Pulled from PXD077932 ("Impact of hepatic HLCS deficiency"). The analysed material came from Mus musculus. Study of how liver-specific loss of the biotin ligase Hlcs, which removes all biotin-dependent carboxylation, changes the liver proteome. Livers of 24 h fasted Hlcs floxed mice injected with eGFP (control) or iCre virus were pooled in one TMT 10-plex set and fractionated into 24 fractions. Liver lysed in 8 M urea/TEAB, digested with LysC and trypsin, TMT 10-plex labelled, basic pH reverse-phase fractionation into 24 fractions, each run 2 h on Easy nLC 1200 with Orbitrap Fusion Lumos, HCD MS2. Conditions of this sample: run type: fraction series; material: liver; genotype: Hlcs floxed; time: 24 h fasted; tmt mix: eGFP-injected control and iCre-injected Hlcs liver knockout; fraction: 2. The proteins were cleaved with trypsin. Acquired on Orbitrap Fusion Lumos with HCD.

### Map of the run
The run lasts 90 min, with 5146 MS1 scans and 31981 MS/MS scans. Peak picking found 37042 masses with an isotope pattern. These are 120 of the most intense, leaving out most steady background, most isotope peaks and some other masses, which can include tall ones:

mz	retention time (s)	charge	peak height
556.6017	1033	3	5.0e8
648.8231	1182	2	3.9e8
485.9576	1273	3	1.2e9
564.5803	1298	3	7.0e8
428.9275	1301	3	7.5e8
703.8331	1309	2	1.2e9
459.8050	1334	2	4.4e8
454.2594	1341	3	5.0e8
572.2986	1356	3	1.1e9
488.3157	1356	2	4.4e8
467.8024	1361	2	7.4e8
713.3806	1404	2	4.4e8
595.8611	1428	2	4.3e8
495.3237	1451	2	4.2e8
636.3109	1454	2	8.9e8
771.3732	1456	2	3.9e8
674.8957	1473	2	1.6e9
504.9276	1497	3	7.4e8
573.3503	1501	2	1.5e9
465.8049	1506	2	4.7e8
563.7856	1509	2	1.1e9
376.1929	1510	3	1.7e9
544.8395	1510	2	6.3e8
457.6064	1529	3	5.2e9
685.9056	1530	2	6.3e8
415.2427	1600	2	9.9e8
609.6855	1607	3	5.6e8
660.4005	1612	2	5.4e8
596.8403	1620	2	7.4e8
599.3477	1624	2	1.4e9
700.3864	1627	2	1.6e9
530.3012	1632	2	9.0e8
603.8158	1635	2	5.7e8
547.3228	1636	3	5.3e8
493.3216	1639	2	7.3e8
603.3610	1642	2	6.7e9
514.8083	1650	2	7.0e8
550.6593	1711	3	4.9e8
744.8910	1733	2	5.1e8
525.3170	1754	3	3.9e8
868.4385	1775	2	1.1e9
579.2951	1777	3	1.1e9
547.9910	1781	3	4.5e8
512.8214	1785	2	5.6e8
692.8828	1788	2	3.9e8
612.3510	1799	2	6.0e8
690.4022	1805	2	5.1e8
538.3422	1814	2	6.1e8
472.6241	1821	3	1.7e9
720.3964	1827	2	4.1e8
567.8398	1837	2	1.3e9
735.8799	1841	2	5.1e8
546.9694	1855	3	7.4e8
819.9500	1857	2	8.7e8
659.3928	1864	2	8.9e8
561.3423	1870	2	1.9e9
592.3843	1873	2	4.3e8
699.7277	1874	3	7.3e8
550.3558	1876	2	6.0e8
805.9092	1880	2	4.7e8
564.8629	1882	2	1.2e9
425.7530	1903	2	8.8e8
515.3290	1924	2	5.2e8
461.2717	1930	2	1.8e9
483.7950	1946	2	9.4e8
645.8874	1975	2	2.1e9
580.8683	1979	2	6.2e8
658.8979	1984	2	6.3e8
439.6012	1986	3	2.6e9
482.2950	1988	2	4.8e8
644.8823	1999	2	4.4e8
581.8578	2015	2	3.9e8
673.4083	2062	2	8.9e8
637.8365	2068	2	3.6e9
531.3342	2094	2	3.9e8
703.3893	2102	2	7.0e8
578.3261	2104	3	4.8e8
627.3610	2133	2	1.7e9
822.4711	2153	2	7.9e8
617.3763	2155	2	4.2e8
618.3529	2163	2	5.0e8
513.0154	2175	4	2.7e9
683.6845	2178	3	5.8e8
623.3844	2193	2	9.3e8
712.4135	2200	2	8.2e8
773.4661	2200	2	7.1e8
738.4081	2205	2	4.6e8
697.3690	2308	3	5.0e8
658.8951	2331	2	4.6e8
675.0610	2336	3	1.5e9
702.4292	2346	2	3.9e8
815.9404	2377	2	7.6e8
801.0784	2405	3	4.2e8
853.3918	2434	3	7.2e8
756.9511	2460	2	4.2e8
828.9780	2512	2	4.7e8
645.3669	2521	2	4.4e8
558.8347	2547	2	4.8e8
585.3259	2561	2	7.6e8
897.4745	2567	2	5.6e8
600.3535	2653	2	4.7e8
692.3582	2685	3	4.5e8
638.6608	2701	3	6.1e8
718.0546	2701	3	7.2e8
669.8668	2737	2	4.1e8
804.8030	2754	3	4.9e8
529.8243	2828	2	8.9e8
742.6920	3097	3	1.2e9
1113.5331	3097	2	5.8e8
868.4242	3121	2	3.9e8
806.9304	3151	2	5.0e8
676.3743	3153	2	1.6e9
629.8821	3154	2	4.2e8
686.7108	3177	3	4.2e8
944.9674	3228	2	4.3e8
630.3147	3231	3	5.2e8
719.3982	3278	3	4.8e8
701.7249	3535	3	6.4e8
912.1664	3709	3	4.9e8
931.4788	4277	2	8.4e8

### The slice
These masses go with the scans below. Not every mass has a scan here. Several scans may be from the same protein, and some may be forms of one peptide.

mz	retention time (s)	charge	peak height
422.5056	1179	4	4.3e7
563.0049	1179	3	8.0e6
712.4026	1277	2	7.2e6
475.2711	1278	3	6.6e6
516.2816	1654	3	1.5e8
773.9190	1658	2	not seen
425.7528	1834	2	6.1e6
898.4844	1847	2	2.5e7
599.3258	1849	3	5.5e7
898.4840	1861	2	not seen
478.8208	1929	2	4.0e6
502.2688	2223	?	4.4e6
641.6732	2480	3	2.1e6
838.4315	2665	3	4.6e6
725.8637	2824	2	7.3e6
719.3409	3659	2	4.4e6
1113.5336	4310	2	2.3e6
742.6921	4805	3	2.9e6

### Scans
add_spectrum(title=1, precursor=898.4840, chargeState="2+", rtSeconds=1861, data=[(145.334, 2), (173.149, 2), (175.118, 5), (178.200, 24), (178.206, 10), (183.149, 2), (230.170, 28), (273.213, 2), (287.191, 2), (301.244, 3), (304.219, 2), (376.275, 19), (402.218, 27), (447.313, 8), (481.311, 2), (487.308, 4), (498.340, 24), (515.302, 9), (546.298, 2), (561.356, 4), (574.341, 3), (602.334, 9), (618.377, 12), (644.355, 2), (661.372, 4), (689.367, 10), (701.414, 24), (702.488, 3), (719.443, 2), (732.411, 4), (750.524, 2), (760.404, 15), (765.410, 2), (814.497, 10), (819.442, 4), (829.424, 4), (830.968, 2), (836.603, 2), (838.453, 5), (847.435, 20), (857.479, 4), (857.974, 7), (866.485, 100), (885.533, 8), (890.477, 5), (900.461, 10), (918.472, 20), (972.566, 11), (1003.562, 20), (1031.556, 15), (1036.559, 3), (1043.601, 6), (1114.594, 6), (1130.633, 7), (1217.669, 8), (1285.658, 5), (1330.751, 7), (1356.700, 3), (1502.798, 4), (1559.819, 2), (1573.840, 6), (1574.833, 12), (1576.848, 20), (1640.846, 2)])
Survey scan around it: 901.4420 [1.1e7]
Peptide matches: {"[TMT6plex]-GDLSSASAIM[Oxidation]GNAK[TMT6plex]": 0.99}
Fragment matches: 376.28: y1 | 447.31: y2 | 561.36: y3 | 618.38: y4 | 765.41: y5 | 1036.56: y8 | 287.19: b1 | 402.22: b2 | 515.30: b3 | 602.33: b4 | 689.37: b5 | 760.40: b6 | 847.44: b7 | 918.47: b8 | 1031.56: b9 | 701.41: y5-CH4SO | 814.50: y6-CH4SO | 885.53: y7-CH4SO | 972.57: y8-CH4SO | 1043.60: y9-CH4SO | 1130.63: y10-CH4SO | 1217.67: y11-CH4SO | 1330.75: y12-CH4SO | 829.42: b7-H2O | 900.46: b8-H2O | 1114.59: b10-CH4SO | 1285.66: b12-CH4SO | 1356.70: b13-CH4SO | 487.31: a3 | 574.34: a4 | 661.37: a5 | 732.41: a6 | 819.44: a7 | 890.48: a8 | 1003.56: a9 | 866.49: p-CH4SO++ | 230.17: whole tag

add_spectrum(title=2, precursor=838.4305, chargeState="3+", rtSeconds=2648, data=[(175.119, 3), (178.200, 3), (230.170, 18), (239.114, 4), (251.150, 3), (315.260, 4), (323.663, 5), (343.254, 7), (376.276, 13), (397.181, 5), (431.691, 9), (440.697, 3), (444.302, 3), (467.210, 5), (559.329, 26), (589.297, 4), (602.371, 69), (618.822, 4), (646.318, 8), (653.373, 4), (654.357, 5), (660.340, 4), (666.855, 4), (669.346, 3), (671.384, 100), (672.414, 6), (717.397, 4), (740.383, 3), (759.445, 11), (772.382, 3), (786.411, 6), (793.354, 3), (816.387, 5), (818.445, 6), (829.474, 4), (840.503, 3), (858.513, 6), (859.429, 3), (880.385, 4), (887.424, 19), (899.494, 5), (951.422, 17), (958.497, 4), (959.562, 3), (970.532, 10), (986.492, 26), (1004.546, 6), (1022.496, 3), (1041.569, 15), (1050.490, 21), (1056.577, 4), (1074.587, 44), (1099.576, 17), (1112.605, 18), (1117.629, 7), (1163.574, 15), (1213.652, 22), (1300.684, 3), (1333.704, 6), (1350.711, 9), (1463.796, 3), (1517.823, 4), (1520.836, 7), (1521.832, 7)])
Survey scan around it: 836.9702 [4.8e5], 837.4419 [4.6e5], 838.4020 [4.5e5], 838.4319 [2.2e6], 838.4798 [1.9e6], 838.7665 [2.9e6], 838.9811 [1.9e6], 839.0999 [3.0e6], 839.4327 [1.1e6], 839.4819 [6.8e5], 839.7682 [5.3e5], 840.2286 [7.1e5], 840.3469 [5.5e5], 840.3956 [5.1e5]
Peptide matches: {"[TMT6plex]-AC[Carbamidomethyl]QGM[Oxidation]SAVIHTAAAIDPLGAASR": 0.99}
Fragment matches: 175.12: y1 | 671.38: y7 | 786.41: y8 | 899.49: y9 | 970.53: y10 | 1041.57: y11 | 1112.61: y12 | 1213.65: y13 | 1350.71: y14 | 1463.80: y15 | 589.30: b3 | 646.32: b4 | 793.35: b5 | 880.39: b6 | 951.42: b7 | 1050.49: b8 | 1163.57: b9 | 772.38: b13++ | 653.37: y7-H2O | 654.36: y7-NH3 | 666.86: y14-H2O++ | 816.39: b6-CH4SO | 887.42: b7-CH4SO | 986.49: b8-CH4SO | 1099.58: b9-CH4SO | 1022.50: a8 | 239.11: HT internal | 251.15: IH internal | 230.17: whole tag

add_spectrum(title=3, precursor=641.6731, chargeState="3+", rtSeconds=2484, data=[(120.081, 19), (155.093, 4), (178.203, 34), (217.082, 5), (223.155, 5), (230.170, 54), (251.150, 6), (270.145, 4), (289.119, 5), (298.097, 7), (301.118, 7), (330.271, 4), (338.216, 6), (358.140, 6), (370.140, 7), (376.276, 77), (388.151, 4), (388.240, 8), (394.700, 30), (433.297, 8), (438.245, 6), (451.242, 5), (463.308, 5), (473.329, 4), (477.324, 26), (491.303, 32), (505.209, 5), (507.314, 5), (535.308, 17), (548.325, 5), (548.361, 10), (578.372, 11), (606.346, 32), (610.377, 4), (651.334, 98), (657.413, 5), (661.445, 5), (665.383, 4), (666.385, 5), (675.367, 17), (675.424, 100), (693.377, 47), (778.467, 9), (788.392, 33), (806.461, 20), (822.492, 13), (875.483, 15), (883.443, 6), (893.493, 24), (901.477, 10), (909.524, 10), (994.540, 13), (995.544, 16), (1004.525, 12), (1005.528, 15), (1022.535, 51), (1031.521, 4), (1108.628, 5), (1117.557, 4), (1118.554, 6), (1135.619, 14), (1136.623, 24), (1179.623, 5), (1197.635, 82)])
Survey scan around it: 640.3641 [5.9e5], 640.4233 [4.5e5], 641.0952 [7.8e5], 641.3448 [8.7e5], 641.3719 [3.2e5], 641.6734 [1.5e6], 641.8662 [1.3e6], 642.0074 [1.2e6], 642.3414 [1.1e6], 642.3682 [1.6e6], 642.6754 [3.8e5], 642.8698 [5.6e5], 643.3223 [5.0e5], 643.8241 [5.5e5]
Peptide matches: {"[TMT6plex]-GTFASLSELHC[Carbamidomethyl]DK[TMT6plex]": 0.99}
Fragment matches: 376.28: y1 | 491.30: y2 | 651.33: y3 | 788.39: y4 | 394.70: y4++ | 901.48: y5 | 451.24: y5++ | 1117.56: y7 | 388.24: b2 | 535.31: b3 | 606.35: b4 | 693.38: b5 | 806.46: b6 | 893.49: b7 | 1022.54: b8 | 1135.62: b9 | 675.37: b5-H2O | 875.48: b7-H2O | 1004.53: b8-H2O | 507.31: a3 | 665.38: a5 | 778.47: a6 | 994.54: a8 | 217.08: SE internal | 223.16: LH-CO internal | 251.15: LH internal | 298.10: HC[Carbamidomethyl] internal | 120.08: imm. F | 230.17: whole tag

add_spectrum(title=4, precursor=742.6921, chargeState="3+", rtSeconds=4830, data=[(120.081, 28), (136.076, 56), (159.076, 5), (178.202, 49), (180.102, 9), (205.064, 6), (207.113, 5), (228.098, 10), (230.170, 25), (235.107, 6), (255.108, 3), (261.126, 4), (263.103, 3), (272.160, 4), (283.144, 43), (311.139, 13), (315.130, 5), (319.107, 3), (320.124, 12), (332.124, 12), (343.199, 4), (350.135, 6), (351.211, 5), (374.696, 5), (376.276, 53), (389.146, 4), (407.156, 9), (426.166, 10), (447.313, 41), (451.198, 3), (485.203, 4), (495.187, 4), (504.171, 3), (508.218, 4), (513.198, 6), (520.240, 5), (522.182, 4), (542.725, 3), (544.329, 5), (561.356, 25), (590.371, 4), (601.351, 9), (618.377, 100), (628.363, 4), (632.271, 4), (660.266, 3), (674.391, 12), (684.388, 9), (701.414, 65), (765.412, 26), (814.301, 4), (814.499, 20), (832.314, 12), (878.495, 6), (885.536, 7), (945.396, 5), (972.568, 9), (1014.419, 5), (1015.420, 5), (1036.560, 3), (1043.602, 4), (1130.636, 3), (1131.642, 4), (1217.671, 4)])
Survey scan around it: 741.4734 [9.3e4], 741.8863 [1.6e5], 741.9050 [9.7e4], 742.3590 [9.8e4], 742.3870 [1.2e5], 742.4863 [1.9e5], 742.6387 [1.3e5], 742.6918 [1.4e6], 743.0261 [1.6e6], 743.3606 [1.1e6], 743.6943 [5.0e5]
Against scan 1, this peptide measures about 430.10 Da heavier. The peaks in common include that scan's y1, y2, y3, y4, y5 and y8. Shifted by that mass: that scan's b2 to 832.31 (b7 here), b3 to 945.40 (b8 here).
Peptide matches: {"YFDSFGDLSSASAIM[Oxidation]GNAK[TMT6plex]": 0.99}
Fragment matches: 376.28: y1 | 447.31: y2 | 561.36: y3 | 618.38: y4 | 765.41: y5 | 878.50: y6 | 1036.56: y8 | 311.14: b2 | 426.17: b3 | 513.20: b4 | 660.27: b5 | 832.31: b7 | 945.40: b8 | 544.33: y3-NH3 | 601.35: y4-NH3 | 701.41: y5-CH4SO | 374.70: y5-NH3++ | 814.50: y6-CH4SO | 885.54: y7-CH4SO | 972.57: y8-CH4SO | 1043.60: y9-CH4SO | 1130.64: y10-CH4SO | 1217.67: y11-CH4SO | 495.19: b4-H2O | 814.30: b7-H2O | 1014.42: b9-H2O | 283.14: a2 | 485.20: a4 | 632.27: a5 | 159.08: SA internal | 205.06: M[Oxidation]G internal | 207.11: SF-CO internal | 235.11: SF internal | 261.13: IM[Oxidation] internal | 263.10: FD internal | 272.16: SAI internal | 319.11: M[Oxidation]GN internal | 320.12: FGD internal | 332.12: FDS-H2O internal | 343.20: ASAI internal | 350.14: FDS internal | 407.16: DSFG internal | 120.08: imm. F | 136.08: imm. Y | 230.17: whole tag | 1015.42: b9-H2O isotope | 1131.64: y10-CH4SO isotope

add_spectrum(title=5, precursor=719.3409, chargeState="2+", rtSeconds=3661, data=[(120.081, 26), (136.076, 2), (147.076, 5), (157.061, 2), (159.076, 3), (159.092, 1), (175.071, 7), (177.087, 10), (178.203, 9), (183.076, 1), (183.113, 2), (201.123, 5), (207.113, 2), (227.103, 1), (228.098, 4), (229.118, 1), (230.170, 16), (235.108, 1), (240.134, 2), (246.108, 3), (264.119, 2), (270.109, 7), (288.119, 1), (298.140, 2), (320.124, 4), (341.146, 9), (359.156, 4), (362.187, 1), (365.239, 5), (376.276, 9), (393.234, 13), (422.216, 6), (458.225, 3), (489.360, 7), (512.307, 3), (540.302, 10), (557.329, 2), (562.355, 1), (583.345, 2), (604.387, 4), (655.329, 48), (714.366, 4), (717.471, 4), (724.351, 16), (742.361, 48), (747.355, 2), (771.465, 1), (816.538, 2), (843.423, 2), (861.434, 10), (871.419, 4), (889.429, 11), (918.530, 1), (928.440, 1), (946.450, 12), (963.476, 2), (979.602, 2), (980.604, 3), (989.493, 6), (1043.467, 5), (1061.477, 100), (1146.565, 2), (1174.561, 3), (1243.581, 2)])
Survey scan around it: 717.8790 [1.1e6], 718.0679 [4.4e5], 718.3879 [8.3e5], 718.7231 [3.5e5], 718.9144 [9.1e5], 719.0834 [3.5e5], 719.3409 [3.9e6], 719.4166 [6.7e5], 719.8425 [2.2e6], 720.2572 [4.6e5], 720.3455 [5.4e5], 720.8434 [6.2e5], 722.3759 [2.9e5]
Peptide matches: {"[TMT6plex]-YFDSFGDLSSA": 0.99}
Fragment matches: 177.09: y2 | 264.12: y3 | 393.23: b1 | 540.30: b2 | 655.33: b3 | 742.36: b4 | 889.43: b5 | 946.45: b6 | 1061.48: b7 | 1174.56: b8 | 159.08: y2-H2O | 246.11: y3-H2O | 724.35: b4-H2O | 871.42: b5-H2O | 928.44: b6-H2O | 1043.47: b7-H2O | 1243.58: b9-H2O | 365.24: a1 | 512.31: a2 | 714.37: a4 | 861.43: a5 | 1146.57: a8 | 147.08: SS-CO internal | 157.06: SS-H2O internal | 175.07: SS internal | 183.11: LS-H2O internal | 201.12: LS internal | 207.11: SF-CO internal | 229.12: DL internal | 235.11: SF internal | 320.12: FGD internal | 120.08: imm. F | 136.08: imm. Y | 230.17: whole tag

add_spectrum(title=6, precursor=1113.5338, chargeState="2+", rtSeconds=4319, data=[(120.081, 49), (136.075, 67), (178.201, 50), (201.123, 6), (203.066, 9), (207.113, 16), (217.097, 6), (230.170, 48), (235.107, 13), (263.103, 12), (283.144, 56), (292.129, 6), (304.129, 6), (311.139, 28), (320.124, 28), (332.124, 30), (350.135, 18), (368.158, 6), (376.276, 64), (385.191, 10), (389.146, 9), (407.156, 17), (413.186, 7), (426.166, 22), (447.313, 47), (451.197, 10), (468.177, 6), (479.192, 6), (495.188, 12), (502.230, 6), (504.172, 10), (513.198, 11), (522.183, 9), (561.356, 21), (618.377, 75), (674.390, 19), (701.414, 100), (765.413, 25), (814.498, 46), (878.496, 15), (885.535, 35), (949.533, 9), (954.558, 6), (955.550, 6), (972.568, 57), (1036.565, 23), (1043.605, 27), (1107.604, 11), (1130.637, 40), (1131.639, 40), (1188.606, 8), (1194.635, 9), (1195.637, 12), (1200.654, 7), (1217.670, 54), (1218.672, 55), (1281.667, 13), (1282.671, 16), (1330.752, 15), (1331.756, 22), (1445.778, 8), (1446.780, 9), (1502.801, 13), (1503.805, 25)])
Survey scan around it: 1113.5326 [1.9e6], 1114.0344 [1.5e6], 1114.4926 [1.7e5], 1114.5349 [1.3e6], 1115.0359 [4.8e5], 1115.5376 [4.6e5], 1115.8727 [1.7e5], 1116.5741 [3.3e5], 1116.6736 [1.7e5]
The same neutral mass as scan 4, in a different charge state, but 9 min earlier. Recurring here: that scan's b4, y1, y2, y3, y4, y5, y6 and y8.
Peptide matches: {"YFDSFGDLSSASAIM[Oxidation]GNAK[TMT6plex]": 0.99}
Fragment matches: 376.28: y1 | 447.31: y2 | 561.36: y3 | 618.38: y4 | 765.41: y5 | 878.50: y6 | 949.53: y7 | 1036.57: y8 | 1107.60: y9 | 1194.64: y10 | 1281.67: y11 | 311.14: b2 | 426.17: b3 | 513.20: b4 | 701.41: y5-CH4SO | 814.50: y6-CH4SO | 885.54: y7-CH4SO | 972.57: y8-CH4SO | 1043.61: y9-CH4SO | 1130.64: y10-CH4SO | 1217.67: y11-CH4SO | 1330.75: y12-CH4SO | 1445.78: y13-CH4SO | 1502.80: y14-CH4SO | 495.19: b4-H2O | 283.14: a2 | 292.13: SFG internal | 320.12: FGD internal | 332.12: FDS-H2O internal | 350.14: FDS internal | 407.16: DSFG internal | 120.08: imm. F | 136.08: imm. Y | 230.17: whole tag | 1131.64: y10-CH4SO isotope | 1195.64: y10 isotope | 1218.67: y11-CH4SO isotope | 1282.67: y11 isotope | 1331.76: y12-CH4SO isotope | 1446.78: y13-CH4SO isotope

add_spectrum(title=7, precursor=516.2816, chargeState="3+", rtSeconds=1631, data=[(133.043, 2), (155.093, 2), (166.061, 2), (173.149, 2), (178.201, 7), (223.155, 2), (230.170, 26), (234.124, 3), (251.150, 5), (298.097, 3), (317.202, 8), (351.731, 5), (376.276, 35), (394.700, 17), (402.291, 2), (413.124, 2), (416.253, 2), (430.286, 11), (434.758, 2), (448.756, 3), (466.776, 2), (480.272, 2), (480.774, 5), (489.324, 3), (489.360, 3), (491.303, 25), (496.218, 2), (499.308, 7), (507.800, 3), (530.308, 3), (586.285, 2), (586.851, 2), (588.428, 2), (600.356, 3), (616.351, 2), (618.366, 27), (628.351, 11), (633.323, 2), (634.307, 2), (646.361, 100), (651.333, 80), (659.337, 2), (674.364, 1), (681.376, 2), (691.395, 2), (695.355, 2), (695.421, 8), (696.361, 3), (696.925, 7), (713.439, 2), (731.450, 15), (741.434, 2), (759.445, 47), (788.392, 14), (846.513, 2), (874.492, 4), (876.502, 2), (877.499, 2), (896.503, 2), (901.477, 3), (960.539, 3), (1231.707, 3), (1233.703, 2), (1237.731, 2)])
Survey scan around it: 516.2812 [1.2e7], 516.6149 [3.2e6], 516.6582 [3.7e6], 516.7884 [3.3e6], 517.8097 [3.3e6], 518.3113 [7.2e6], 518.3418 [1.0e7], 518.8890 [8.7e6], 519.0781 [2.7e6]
Relative to scan 3, the neutral mass is about 376.17 Da lighter. The peaks in common include scan 3's y1, y2, y3, y4, y4++ and y5. Shifted by that mass: scan 3's b5 to 317.20 (b1 here), b6 to 430.29 (b2 here), b8 to 646.36 (b4 here), b9 to 759.45 (b5 here).
Peptide matches: {"[TMT6plex]-SLSELHC[Carbamidomethyl]DK[TMT6plex]": 0.99}
Fragment matches: 376.28: y1 | 491.30: y2 | 651.33: y3 | 788.39: y4 | 394.70: y4++ | 901.48: y5 | 317.20: b1 | 430.29: b2 | 646.36: b4 | 759.45: b5 | 896.50: b6 | 448.76: b6++ | 586.29: b8++ | 633.32: y3-H2O | 634.31: y3-NH3 | 499.31: b3-H2O | 628.35: b4-H2O | 741.43: b5-H2O | 402.29: a2 | 489.32: a3 | 618.37: a4 | 731.45: a5 | 223.16: LH-CO internal | 251.15: LH internal | 298.10: HC[Carbamidomethyl] internal | 413.12: HC[Carbamidomethyl]D internal | 133.04: imm. C(cam) | 230.17: whole tag

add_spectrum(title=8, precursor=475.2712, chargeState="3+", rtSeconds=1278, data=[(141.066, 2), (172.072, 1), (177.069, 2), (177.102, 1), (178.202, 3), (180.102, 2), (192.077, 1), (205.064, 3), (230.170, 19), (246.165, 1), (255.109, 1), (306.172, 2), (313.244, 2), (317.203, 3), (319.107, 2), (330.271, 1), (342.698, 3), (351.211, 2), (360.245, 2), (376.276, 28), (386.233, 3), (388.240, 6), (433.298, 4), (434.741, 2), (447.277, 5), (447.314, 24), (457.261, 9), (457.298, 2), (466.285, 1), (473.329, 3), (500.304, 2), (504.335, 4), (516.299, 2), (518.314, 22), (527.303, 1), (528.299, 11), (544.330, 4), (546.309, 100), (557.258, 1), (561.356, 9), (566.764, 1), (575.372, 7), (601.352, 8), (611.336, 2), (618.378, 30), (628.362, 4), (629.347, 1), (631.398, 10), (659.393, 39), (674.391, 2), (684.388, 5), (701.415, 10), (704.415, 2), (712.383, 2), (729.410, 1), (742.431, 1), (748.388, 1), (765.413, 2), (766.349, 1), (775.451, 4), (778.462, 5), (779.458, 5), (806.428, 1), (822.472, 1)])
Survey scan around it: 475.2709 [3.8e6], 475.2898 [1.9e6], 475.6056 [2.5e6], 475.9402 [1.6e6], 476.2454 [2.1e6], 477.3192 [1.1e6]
Relative to scan 1, the neutral mass is about 372.16 Da lighter. Shared peaks include that scan's y1, y2, y3, y4 and y5. Moved by the same mass: that scan's b5 to 317.20 (b1 here), b6 to 388.24 (b2 here), b8 to 546.31 (b4 here), b9 to 659.39 (b5 here).
Peptide matches: {"[TMT6plex]-SASAIM[Oxidation]GNAK[TMT6plex]": 0.99}
Fragment matches: 376.28: y1 | 447.31: y2 | 561.36: y3 | 618.38: y4 | 765.41: y5 | 317.20: b1 | 388.24: b2 | 546.31: b4 | 659.39: b5 | 806.43: b6 | 544.33: y3-NH3 | 601.35: y4-NH3 | 701.42: y5-CH4SO | 748.39: y5-NH3 | 457.26: b3-H2O | 528.30: b4-H2O | 742.43: b6-CH4SO | 360.25: a2 | 447.28: a3 | 518.31: a4 | 631.40: a5 | 172.07: GN internal | 177.07: M[Oxidation]G-CO internal | 205.06: M[Oxidation]G internal | 319.11: M[Oxidation]GN internal | 230.17: whole tag

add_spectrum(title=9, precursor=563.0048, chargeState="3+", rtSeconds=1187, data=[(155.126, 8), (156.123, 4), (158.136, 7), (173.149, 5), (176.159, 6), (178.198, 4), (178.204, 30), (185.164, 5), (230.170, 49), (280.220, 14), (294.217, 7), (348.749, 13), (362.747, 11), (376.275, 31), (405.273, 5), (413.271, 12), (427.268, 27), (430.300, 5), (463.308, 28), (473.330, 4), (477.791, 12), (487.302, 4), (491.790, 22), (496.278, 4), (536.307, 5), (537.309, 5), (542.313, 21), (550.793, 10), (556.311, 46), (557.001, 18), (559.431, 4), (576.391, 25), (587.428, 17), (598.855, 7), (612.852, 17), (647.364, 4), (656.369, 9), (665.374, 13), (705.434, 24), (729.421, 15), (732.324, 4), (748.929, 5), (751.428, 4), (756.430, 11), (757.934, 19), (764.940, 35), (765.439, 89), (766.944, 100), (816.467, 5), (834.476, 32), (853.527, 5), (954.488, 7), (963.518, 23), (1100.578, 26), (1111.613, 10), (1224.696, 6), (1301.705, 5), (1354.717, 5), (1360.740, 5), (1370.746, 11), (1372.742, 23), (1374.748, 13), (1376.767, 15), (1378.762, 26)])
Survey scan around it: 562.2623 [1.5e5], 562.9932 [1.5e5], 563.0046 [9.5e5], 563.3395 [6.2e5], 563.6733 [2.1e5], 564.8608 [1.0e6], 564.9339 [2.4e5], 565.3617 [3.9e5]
Peptide matches: {"[TMT6plex]-K[TMT6plex]HEEELSK[TMT6plex]": 0.99}
Fragment matches: 376.28: y1 | 463.31: y2 | 576.39: y3 | 705.43: y4 | 834.48: y5 | 963.52: y6 | 1100.58: y7 | 550.79: y7++ | 587.43: b1 | 294.22: b1++ | 362.75: b2++ | 853.53: b3 | 427.27: b3++ | 491.79: b4++ | 1111.61: b5 | 556.31: b5++ | 1224.70: b6 | 612.85: b6++ | 656.37: b7++ | 816.47: y5-H2O | 647.36: b7-H2O++ | 559.43: a1 | 557.00: p-H2O+++ | 230.17: whole tag

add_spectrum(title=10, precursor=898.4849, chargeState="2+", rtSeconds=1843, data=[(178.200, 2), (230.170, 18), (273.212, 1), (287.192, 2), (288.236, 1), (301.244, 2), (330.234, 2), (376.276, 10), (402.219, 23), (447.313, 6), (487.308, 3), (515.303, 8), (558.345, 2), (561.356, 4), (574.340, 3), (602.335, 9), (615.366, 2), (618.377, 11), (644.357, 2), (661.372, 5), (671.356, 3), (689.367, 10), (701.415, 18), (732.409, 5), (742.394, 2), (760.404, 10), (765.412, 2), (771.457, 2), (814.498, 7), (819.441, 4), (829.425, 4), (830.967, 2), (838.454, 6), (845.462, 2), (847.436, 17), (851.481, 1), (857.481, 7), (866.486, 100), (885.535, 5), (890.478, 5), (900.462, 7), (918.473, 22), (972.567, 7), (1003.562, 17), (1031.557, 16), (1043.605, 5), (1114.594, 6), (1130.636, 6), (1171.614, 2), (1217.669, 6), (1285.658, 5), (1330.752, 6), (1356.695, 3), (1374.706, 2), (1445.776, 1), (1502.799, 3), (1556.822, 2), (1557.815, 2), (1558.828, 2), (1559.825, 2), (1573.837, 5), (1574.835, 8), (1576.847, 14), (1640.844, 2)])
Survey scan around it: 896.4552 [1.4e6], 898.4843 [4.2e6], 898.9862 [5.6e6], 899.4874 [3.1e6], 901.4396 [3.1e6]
Same precursor as scan 1 and at about the same time. The peaks in common include scan 1's b7, b8, b9, y1, y2, y3, y4 and y5.
Peptide matches: {"[TMT6plex]-GDLSSASAIM[Oxidation]GNAK[TMT6plex]": 0.99}
Fragment matches: 376.28: y1 | 447.31: y2 | 561.36: y3 | 618.38: y4 | 765.41: y5 | 287.19: b1 | 402.22: b2 | 515.30: b3 | 602.34: b4 | 689.37: b5 | 760.40: b6 | 847.44: b7 | 918.47: b8 | 1031.56: b9 | 701.42: y5-CH4SO | 814.50: y6-CH4SO | 885.54: y7-CH4SO | 972.57: y8-CH4SO | 1043.61: y9-CH4SO | 1130.64: y10-CH4SO | 1217.67: y11-CH4SO | 1330.75: y12-CH4SO | 1445.78: y13-CH4SO | 671.36: b5-H2O | 742.39: b6-H2O | 829.43: b7-H2O | 900.46: b8-H2O | 1114.59: b10-CH4SO | 1171.61: b11-CH4SO | 1285.66: b12-CH4SO | 1356.70: b13-CH4SO | 487.31: a3 | 574.34: a4 | 661.37: a5 | 732.41: a6 | 819.44: a7 | 890.48: a8 | 1003.56: a9 | 866.49: p-CH4SO++ | 230.17: whole tag

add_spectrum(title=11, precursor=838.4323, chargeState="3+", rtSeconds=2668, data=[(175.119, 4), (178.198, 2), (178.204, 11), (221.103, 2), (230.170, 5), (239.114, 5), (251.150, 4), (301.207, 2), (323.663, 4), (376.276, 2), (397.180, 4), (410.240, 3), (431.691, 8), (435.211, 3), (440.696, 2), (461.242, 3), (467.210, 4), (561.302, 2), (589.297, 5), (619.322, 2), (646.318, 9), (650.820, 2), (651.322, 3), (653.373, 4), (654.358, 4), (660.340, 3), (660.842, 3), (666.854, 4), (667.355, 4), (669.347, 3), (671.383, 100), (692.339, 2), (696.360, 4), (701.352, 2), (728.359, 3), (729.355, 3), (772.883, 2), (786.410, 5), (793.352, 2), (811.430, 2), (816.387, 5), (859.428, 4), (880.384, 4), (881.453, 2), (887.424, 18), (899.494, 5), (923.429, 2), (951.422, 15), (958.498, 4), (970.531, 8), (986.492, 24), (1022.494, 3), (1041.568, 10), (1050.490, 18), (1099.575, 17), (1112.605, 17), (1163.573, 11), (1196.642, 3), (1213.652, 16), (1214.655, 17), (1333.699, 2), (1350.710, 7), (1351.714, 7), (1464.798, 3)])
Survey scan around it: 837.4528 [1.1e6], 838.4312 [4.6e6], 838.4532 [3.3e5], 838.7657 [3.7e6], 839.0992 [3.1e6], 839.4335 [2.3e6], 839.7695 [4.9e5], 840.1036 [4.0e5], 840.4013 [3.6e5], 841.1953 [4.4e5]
Same precursor as scan 2 and at about the same time. Recurring here: scan 2's y7, y8, y9, y10, y11, y12, y13 and y14.
Peptide matches: {"[TMT6plex]-AC[Carbamidomethyl]QGM[Oxidation]SAVIHTAAAIDPLGAASR": 0.99}
Fragment matches: 175.12: y1 | 671.38: y7 | 786.41: y8 | 899.49: y9 | 970.53: y10 | 1041.57: y11 | 1112.61: y12 | 1213.65: y13 | 1350.71: y14 | 301.21: b1 | 461.24: b2 | 589.30: b3 | 646.32: b4 | 793.35: b5 | 880.38: b6 | 951.42: b7 | 1050.49: b8 | 1163.57: b9 | 650.82: b10++ | 653.37: y7-H2O | 654.36: y7-NH3 | 666.85: y14-H2O++ | 729.36: b5-CH4SO | 816.39: b6-CH4SO | 887.42: b7-CH4SO | 986.49: b8-CH4SO | 1099.58: b9-CH4SO | 692.34: b11-H2O++ | 561.30: a3 | 923.43: a7 | 1022.49: a8 | 221.10: HT-H2O internal | 239.11: HT internal | 251.15: IH internal | 410.24: PLGAA internal | 230.17: whole tag | 667.36: y14-H2O++ isotope | 1214.66: y13 isotope | 1351.71: y14 isotope

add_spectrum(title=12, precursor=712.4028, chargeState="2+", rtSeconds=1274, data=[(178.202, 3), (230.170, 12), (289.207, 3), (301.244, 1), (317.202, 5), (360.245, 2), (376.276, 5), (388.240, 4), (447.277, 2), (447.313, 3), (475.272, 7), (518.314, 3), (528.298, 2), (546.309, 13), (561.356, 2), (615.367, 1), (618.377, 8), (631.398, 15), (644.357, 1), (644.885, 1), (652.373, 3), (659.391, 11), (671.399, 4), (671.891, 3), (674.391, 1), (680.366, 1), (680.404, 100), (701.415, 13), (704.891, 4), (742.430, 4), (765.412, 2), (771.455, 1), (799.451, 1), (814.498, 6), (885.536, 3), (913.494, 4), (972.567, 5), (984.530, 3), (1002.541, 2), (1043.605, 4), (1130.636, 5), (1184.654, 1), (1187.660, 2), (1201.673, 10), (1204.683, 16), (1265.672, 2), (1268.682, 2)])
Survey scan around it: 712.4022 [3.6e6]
The same neutral mass as scan 8, in a different charge state and at about the same time. Shared peaks include scan 8's b2, b4, b5, y1, y2, y3, y4 and y5.
Peptide matches: {"[TMT6plex]-SASAIM[Oxidation]GNAK[TMT6plex]": 0.99}
Fragment matches: 376.28: y1 | 447.31: y2 | 561.36: y3 | 618.38: y4 | 765.41: y5 | 317.20: b1 | 388.24: b2 | 475.27: b3 | 546.31: b4 | 659.39: b5 | 701.42: y5-CH4SO | 814.50: y6-CH4SO | 885.54: y7-CH4SO | 972.57: y8-CH4SO | 1043.61: y9-CH4SO | 528.30: b4-H2O | 742.43: b6-CH4SO | 799.45: b7-CH4SO | 913.49: b8-CH4SO | 984.53: b9-CH4SO | 289.21: a1 | 360.25: a2 | 447.28: a3 | 518.31: a4 | 631.40: a5 | 680.40: p-CH4SO++ | 230.17: whole tag

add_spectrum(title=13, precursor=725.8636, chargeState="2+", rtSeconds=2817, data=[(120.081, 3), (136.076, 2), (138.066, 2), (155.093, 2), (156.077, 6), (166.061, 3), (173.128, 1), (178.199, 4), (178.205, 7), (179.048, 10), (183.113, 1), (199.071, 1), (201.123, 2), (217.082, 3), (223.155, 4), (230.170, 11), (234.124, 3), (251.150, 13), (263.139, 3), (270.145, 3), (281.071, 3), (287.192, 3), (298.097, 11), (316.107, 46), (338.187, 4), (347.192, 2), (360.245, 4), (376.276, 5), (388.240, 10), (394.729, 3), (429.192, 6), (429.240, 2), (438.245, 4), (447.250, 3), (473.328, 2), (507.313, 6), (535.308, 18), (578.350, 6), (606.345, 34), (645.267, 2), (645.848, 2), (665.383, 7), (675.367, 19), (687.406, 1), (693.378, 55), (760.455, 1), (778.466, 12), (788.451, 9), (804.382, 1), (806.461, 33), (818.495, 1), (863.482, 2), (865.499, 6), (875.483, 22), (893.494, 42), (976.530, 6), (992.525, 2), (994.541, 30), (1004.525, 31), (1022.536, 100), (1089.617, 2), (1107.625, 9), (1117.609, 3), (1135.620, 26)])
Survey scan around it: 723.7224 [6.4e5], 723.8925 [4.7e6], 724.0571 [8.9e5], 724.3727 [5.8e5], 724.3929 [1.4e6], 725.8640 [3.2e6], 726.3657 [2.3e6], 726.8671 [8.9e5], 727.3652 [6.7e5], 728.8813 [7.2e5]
Against scan 3, the neutral mass is about 472.28 Da lighter. Shared peaks include that scan's b2, b3, b4, b5, b6, b7, b8 and b9. Moved by the same mass: that scan's y3 to 179.05 (y1 here), y4 to 316.11 (y2 here), y5 to 429.19 (y3 here), y7 to 645.27 (y5 here).
Peptide matches: {"[TMT6plex]-GTFASLSELHC[Carbamidomethyl]": 0.99}
Fragment matches: 179.05: y1 | 316.11: y2 | 429.19: y3 | 645.27: y5 | 287.19: b1 | 388.24: b2 | 535.31: b3 | 606.35: b4 | 693.38: b5 | 806.46: b6 | 893.49: b7 | 1022.54: b8 | 1135.62: b9 | 298.10: y2-H2O | 675.37: b5-H2O | 788.45: b6-H2O | 875.48: b7-H2O | 1004.53: b8-H2O | 1117.61: b9-H2O | 360.25: a2 | 507.31: a3 | 578.35: a4 | 665.38: a5 | 778.47: a6 | 865.50: a7 | 994.54: a8 | 1107.63: a9 | 173.13: SL-CO internal | 183.11: SL-H2O internal | 199.07: SE-H2O internal | 201.12: SL internal | 217.08: SE internal | 223.16: LH-CO internal | 251.15: LH internal | 120.08: imm. F | 230.17: whole tag

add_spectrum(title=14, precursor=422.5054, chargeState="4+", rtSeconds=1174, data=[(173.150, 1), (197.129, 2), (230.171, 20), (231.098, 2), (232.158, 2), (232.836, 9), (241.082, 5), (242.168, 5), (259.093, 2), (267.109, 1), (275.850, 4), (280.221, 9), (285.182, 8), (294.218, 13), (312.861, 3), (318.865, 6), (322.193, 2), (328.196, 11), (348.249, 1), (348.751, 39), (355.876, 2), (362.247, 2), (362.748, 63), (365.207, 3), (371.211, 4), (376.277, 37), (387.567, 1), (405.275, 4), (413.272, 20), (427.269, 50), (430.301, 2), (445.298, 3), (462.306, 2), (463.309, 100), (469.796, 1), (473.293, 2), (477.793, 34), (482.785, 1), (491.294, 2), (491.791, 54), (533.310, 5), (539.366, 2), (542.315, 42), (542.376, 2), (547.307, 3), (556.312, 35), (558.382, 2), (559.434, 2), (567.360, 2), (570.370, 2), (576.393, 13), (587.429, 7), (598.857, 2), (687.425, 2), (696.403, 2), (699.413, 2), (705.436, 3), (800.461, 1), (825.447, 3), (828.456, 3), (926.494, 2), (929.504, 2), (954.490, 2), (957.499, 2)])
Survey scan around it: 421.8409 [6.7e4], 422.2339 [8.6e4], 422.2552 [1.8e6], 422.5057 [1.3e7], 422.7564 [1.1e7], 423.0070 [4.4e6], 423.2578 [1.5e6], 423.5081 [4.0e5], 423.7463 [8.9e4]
Same neutral mass as scan 9, at another charge and at about the same time. Shared peaks include scan 9's b2++, b3++, b4++, b5++, y1, y2, y3 and y4.
Peptide matches: {"[TMT6plex]-K[TMT6plex]HEEELSK[TMT6plex]": 0.99}
Fragment matches: 376.28: y1 | 463.31: y2 | 232.16: y2++ | 576.39: y3 | 705.44: y4 | 587.43: b1 | 294.22: b1++ | 362.75: b2++ | 242.17: b2+++ | 427.27: b3++ | 285.18: b3+++ | 491.79: b4++ | 328.20: b4+++ | 556.31: b5++ | 371.21: b5+++ | 445.30: y2-H2O | 558.38: y3-H2O | 687.43: y4-H2O | 482.79: b4-H2O++ | 547.31: b5-H2O++ | 559.43: a1 | 231.10: EE-CO internal | 241.08: EE-H2O internal | 259.09: EE internal | 267.11: HE internal | 230.17: whole tag

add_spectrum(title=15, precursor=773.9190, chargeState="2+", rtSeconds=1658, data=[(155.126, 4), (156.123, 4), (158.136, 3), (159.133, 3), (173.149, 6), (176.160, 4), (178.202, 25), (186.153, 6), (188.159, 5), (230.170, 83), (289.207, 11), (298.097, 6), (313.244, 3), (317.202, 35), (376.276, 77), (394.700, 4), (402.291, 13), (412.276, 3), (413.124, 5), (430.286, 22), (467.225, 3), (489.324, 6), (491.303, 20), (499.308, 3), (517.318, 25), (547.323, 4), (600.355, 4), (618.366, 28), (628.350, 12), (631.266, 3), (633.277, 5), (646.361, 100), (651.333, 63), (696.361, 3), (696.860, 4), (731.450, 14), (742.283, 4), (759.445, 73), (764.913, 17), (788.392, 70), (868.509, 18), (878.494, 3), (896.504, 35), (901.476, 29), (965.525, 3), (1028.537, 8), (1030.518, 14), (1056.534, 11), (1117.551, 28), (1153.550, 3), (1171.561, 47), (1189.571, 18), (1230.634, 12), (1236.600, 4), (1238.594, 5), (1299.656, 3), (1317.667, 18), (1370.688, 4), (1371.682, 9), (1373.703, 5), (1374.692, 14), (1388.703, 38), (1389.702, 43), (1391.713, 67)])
The same neutral mass as scan 7, in a different charge state and at about the same time. The peaks in common include scan 7's b5, b6, y1, y2, y3, y4, y4++ and y5.
Peptide matches: {"[TMT6plex]-SLSELHC[Carbamidomethyl]DK[TMT6plex]": 0.99}
Fragment matches: 376.28: y1 | 491.30: y2 | 651.33: y3 | 788.39: y4 | 394.70: y4++ | 901.48: y5 | 1030.52: y6 | 1117.55: y7 | 1230.63: y8 | 317.20: b1 | 430.29: b2 | 517.32: b3 | 646.36: b4 | 759.45: b5 | 896.50: b6 | 1056.53: b7 | 1171.56: b8 | 412.28: b2-H2O | 499.31: b3-H2O | 628.35: b4-H2O | 878.49: b6-H2O | 1153.55: b8-H2O | 289.21: a1 | 402.29: a2 | 489.32: a3 | 618.37: a4 | 731.45: a5 | 868.51: a6 | 1028.54: a7 | 764.91: p-H2O++ | 298.10: HC[Carbamidomethyl] internal | 413.12: HC[Carbamidomethyl]D internal | 467.23: SELH internal | 230.17: whole tag

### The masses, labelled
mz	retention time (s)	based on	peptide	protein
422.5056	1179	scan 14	[TMT6plex]-K[TMT6plex]HEEELSK[TMT6plex]	Hsd3b5
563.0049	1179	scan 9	[TMT6plex]-K[TMT6plex]HEEELSK[TMT6plex]	Hsd3b5
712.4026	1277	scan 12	[TMT6plex]-SASAIM[Oxidation]GNAK[TMT6plex]	Hbb-b1 (or a close relative)
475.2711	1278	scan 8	[TMT6plex]-SASAIM[Oxidation]GNAK[TMT6plex]	Hbb-b1 (or a close relative)
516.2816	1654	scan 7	[TMT6plex]-SLSELHC[Carbamidomethyl]DK[TMT6plex]	Hbb-b1 (or a close relative)
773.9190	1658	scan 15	[TMT6plex]-SLSELHC[Carbamidomethyl]DK[TMT6plex]	Hbb-b1 (or a close relative)
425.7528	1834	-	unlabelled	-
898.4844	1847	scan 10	[TMT6plex]-GDLSSASAIM[Oxidation]GNAK[TMT6plex]	Hbb-b1 (or a close relative)
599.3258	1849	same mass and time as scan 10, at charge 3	[TMT6plex]-GDLSSASAIM[Oxidation]GNAK[TMT6plex]	Hbb-b1 (or a close relative)
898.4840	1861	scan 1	[TMT6plex]-GDLSSASAIM[Oxidation]GNAK[TMT6plex]	Hbb-b1 (or a close relative)
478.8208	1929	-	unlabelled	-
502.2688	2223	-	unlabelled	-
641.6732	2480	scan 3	[TMT6plex]-GTFASLSELHC[Carbamidomethyl]DK[TMT6plex]	Hbb-b1 (or a close relative)
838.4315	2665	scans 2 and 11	[TMT6plex]-AC[Carbamidomethyl]QGM[Oxidation]SAVIHTAAAIDPLGAASR	Hsd3b5 (or a close relative)
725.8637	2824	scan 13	[TMT6plex]-GTFASLSELHC[Carbamidomethyl]	Hbb-b1 (or a close relative)
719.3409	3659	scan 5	[TMT6plex]-YFDSFGDLSSA	Hbb-b1 (or a close relative)
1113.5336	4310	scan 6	YFDSFGDLSSASAIM[Oxidation]GNAK[TMT6plex]	Hbb-b1 (or a close relative)
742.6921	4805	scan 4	YFDSFGDLSSASAIM[Oxidation]GNAK[TMT6plex]	Hbb-b1 (or a close relative)

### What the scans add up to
- Scans 1, 3, 4, 5, 6, 7, 8, 10, 12, 13 and 15: 7 peptides of Hemoglobin subunit beta-1 (Hbb-b1, P02088). These scans cover residues 42-60 and 84-96 of its 147 residues. 4 of the peptides could also come from a close relative.
- Scans 2, 9, 11 and 14: 2 peptides of NADPH-dependent 3-keto-steroid reductase Hsd3b5 (Hsd3b5, Q61694). These scans cover residues 42-49 and 72-94 of its 373 residues. 1 of the peptides could also come from a close relative.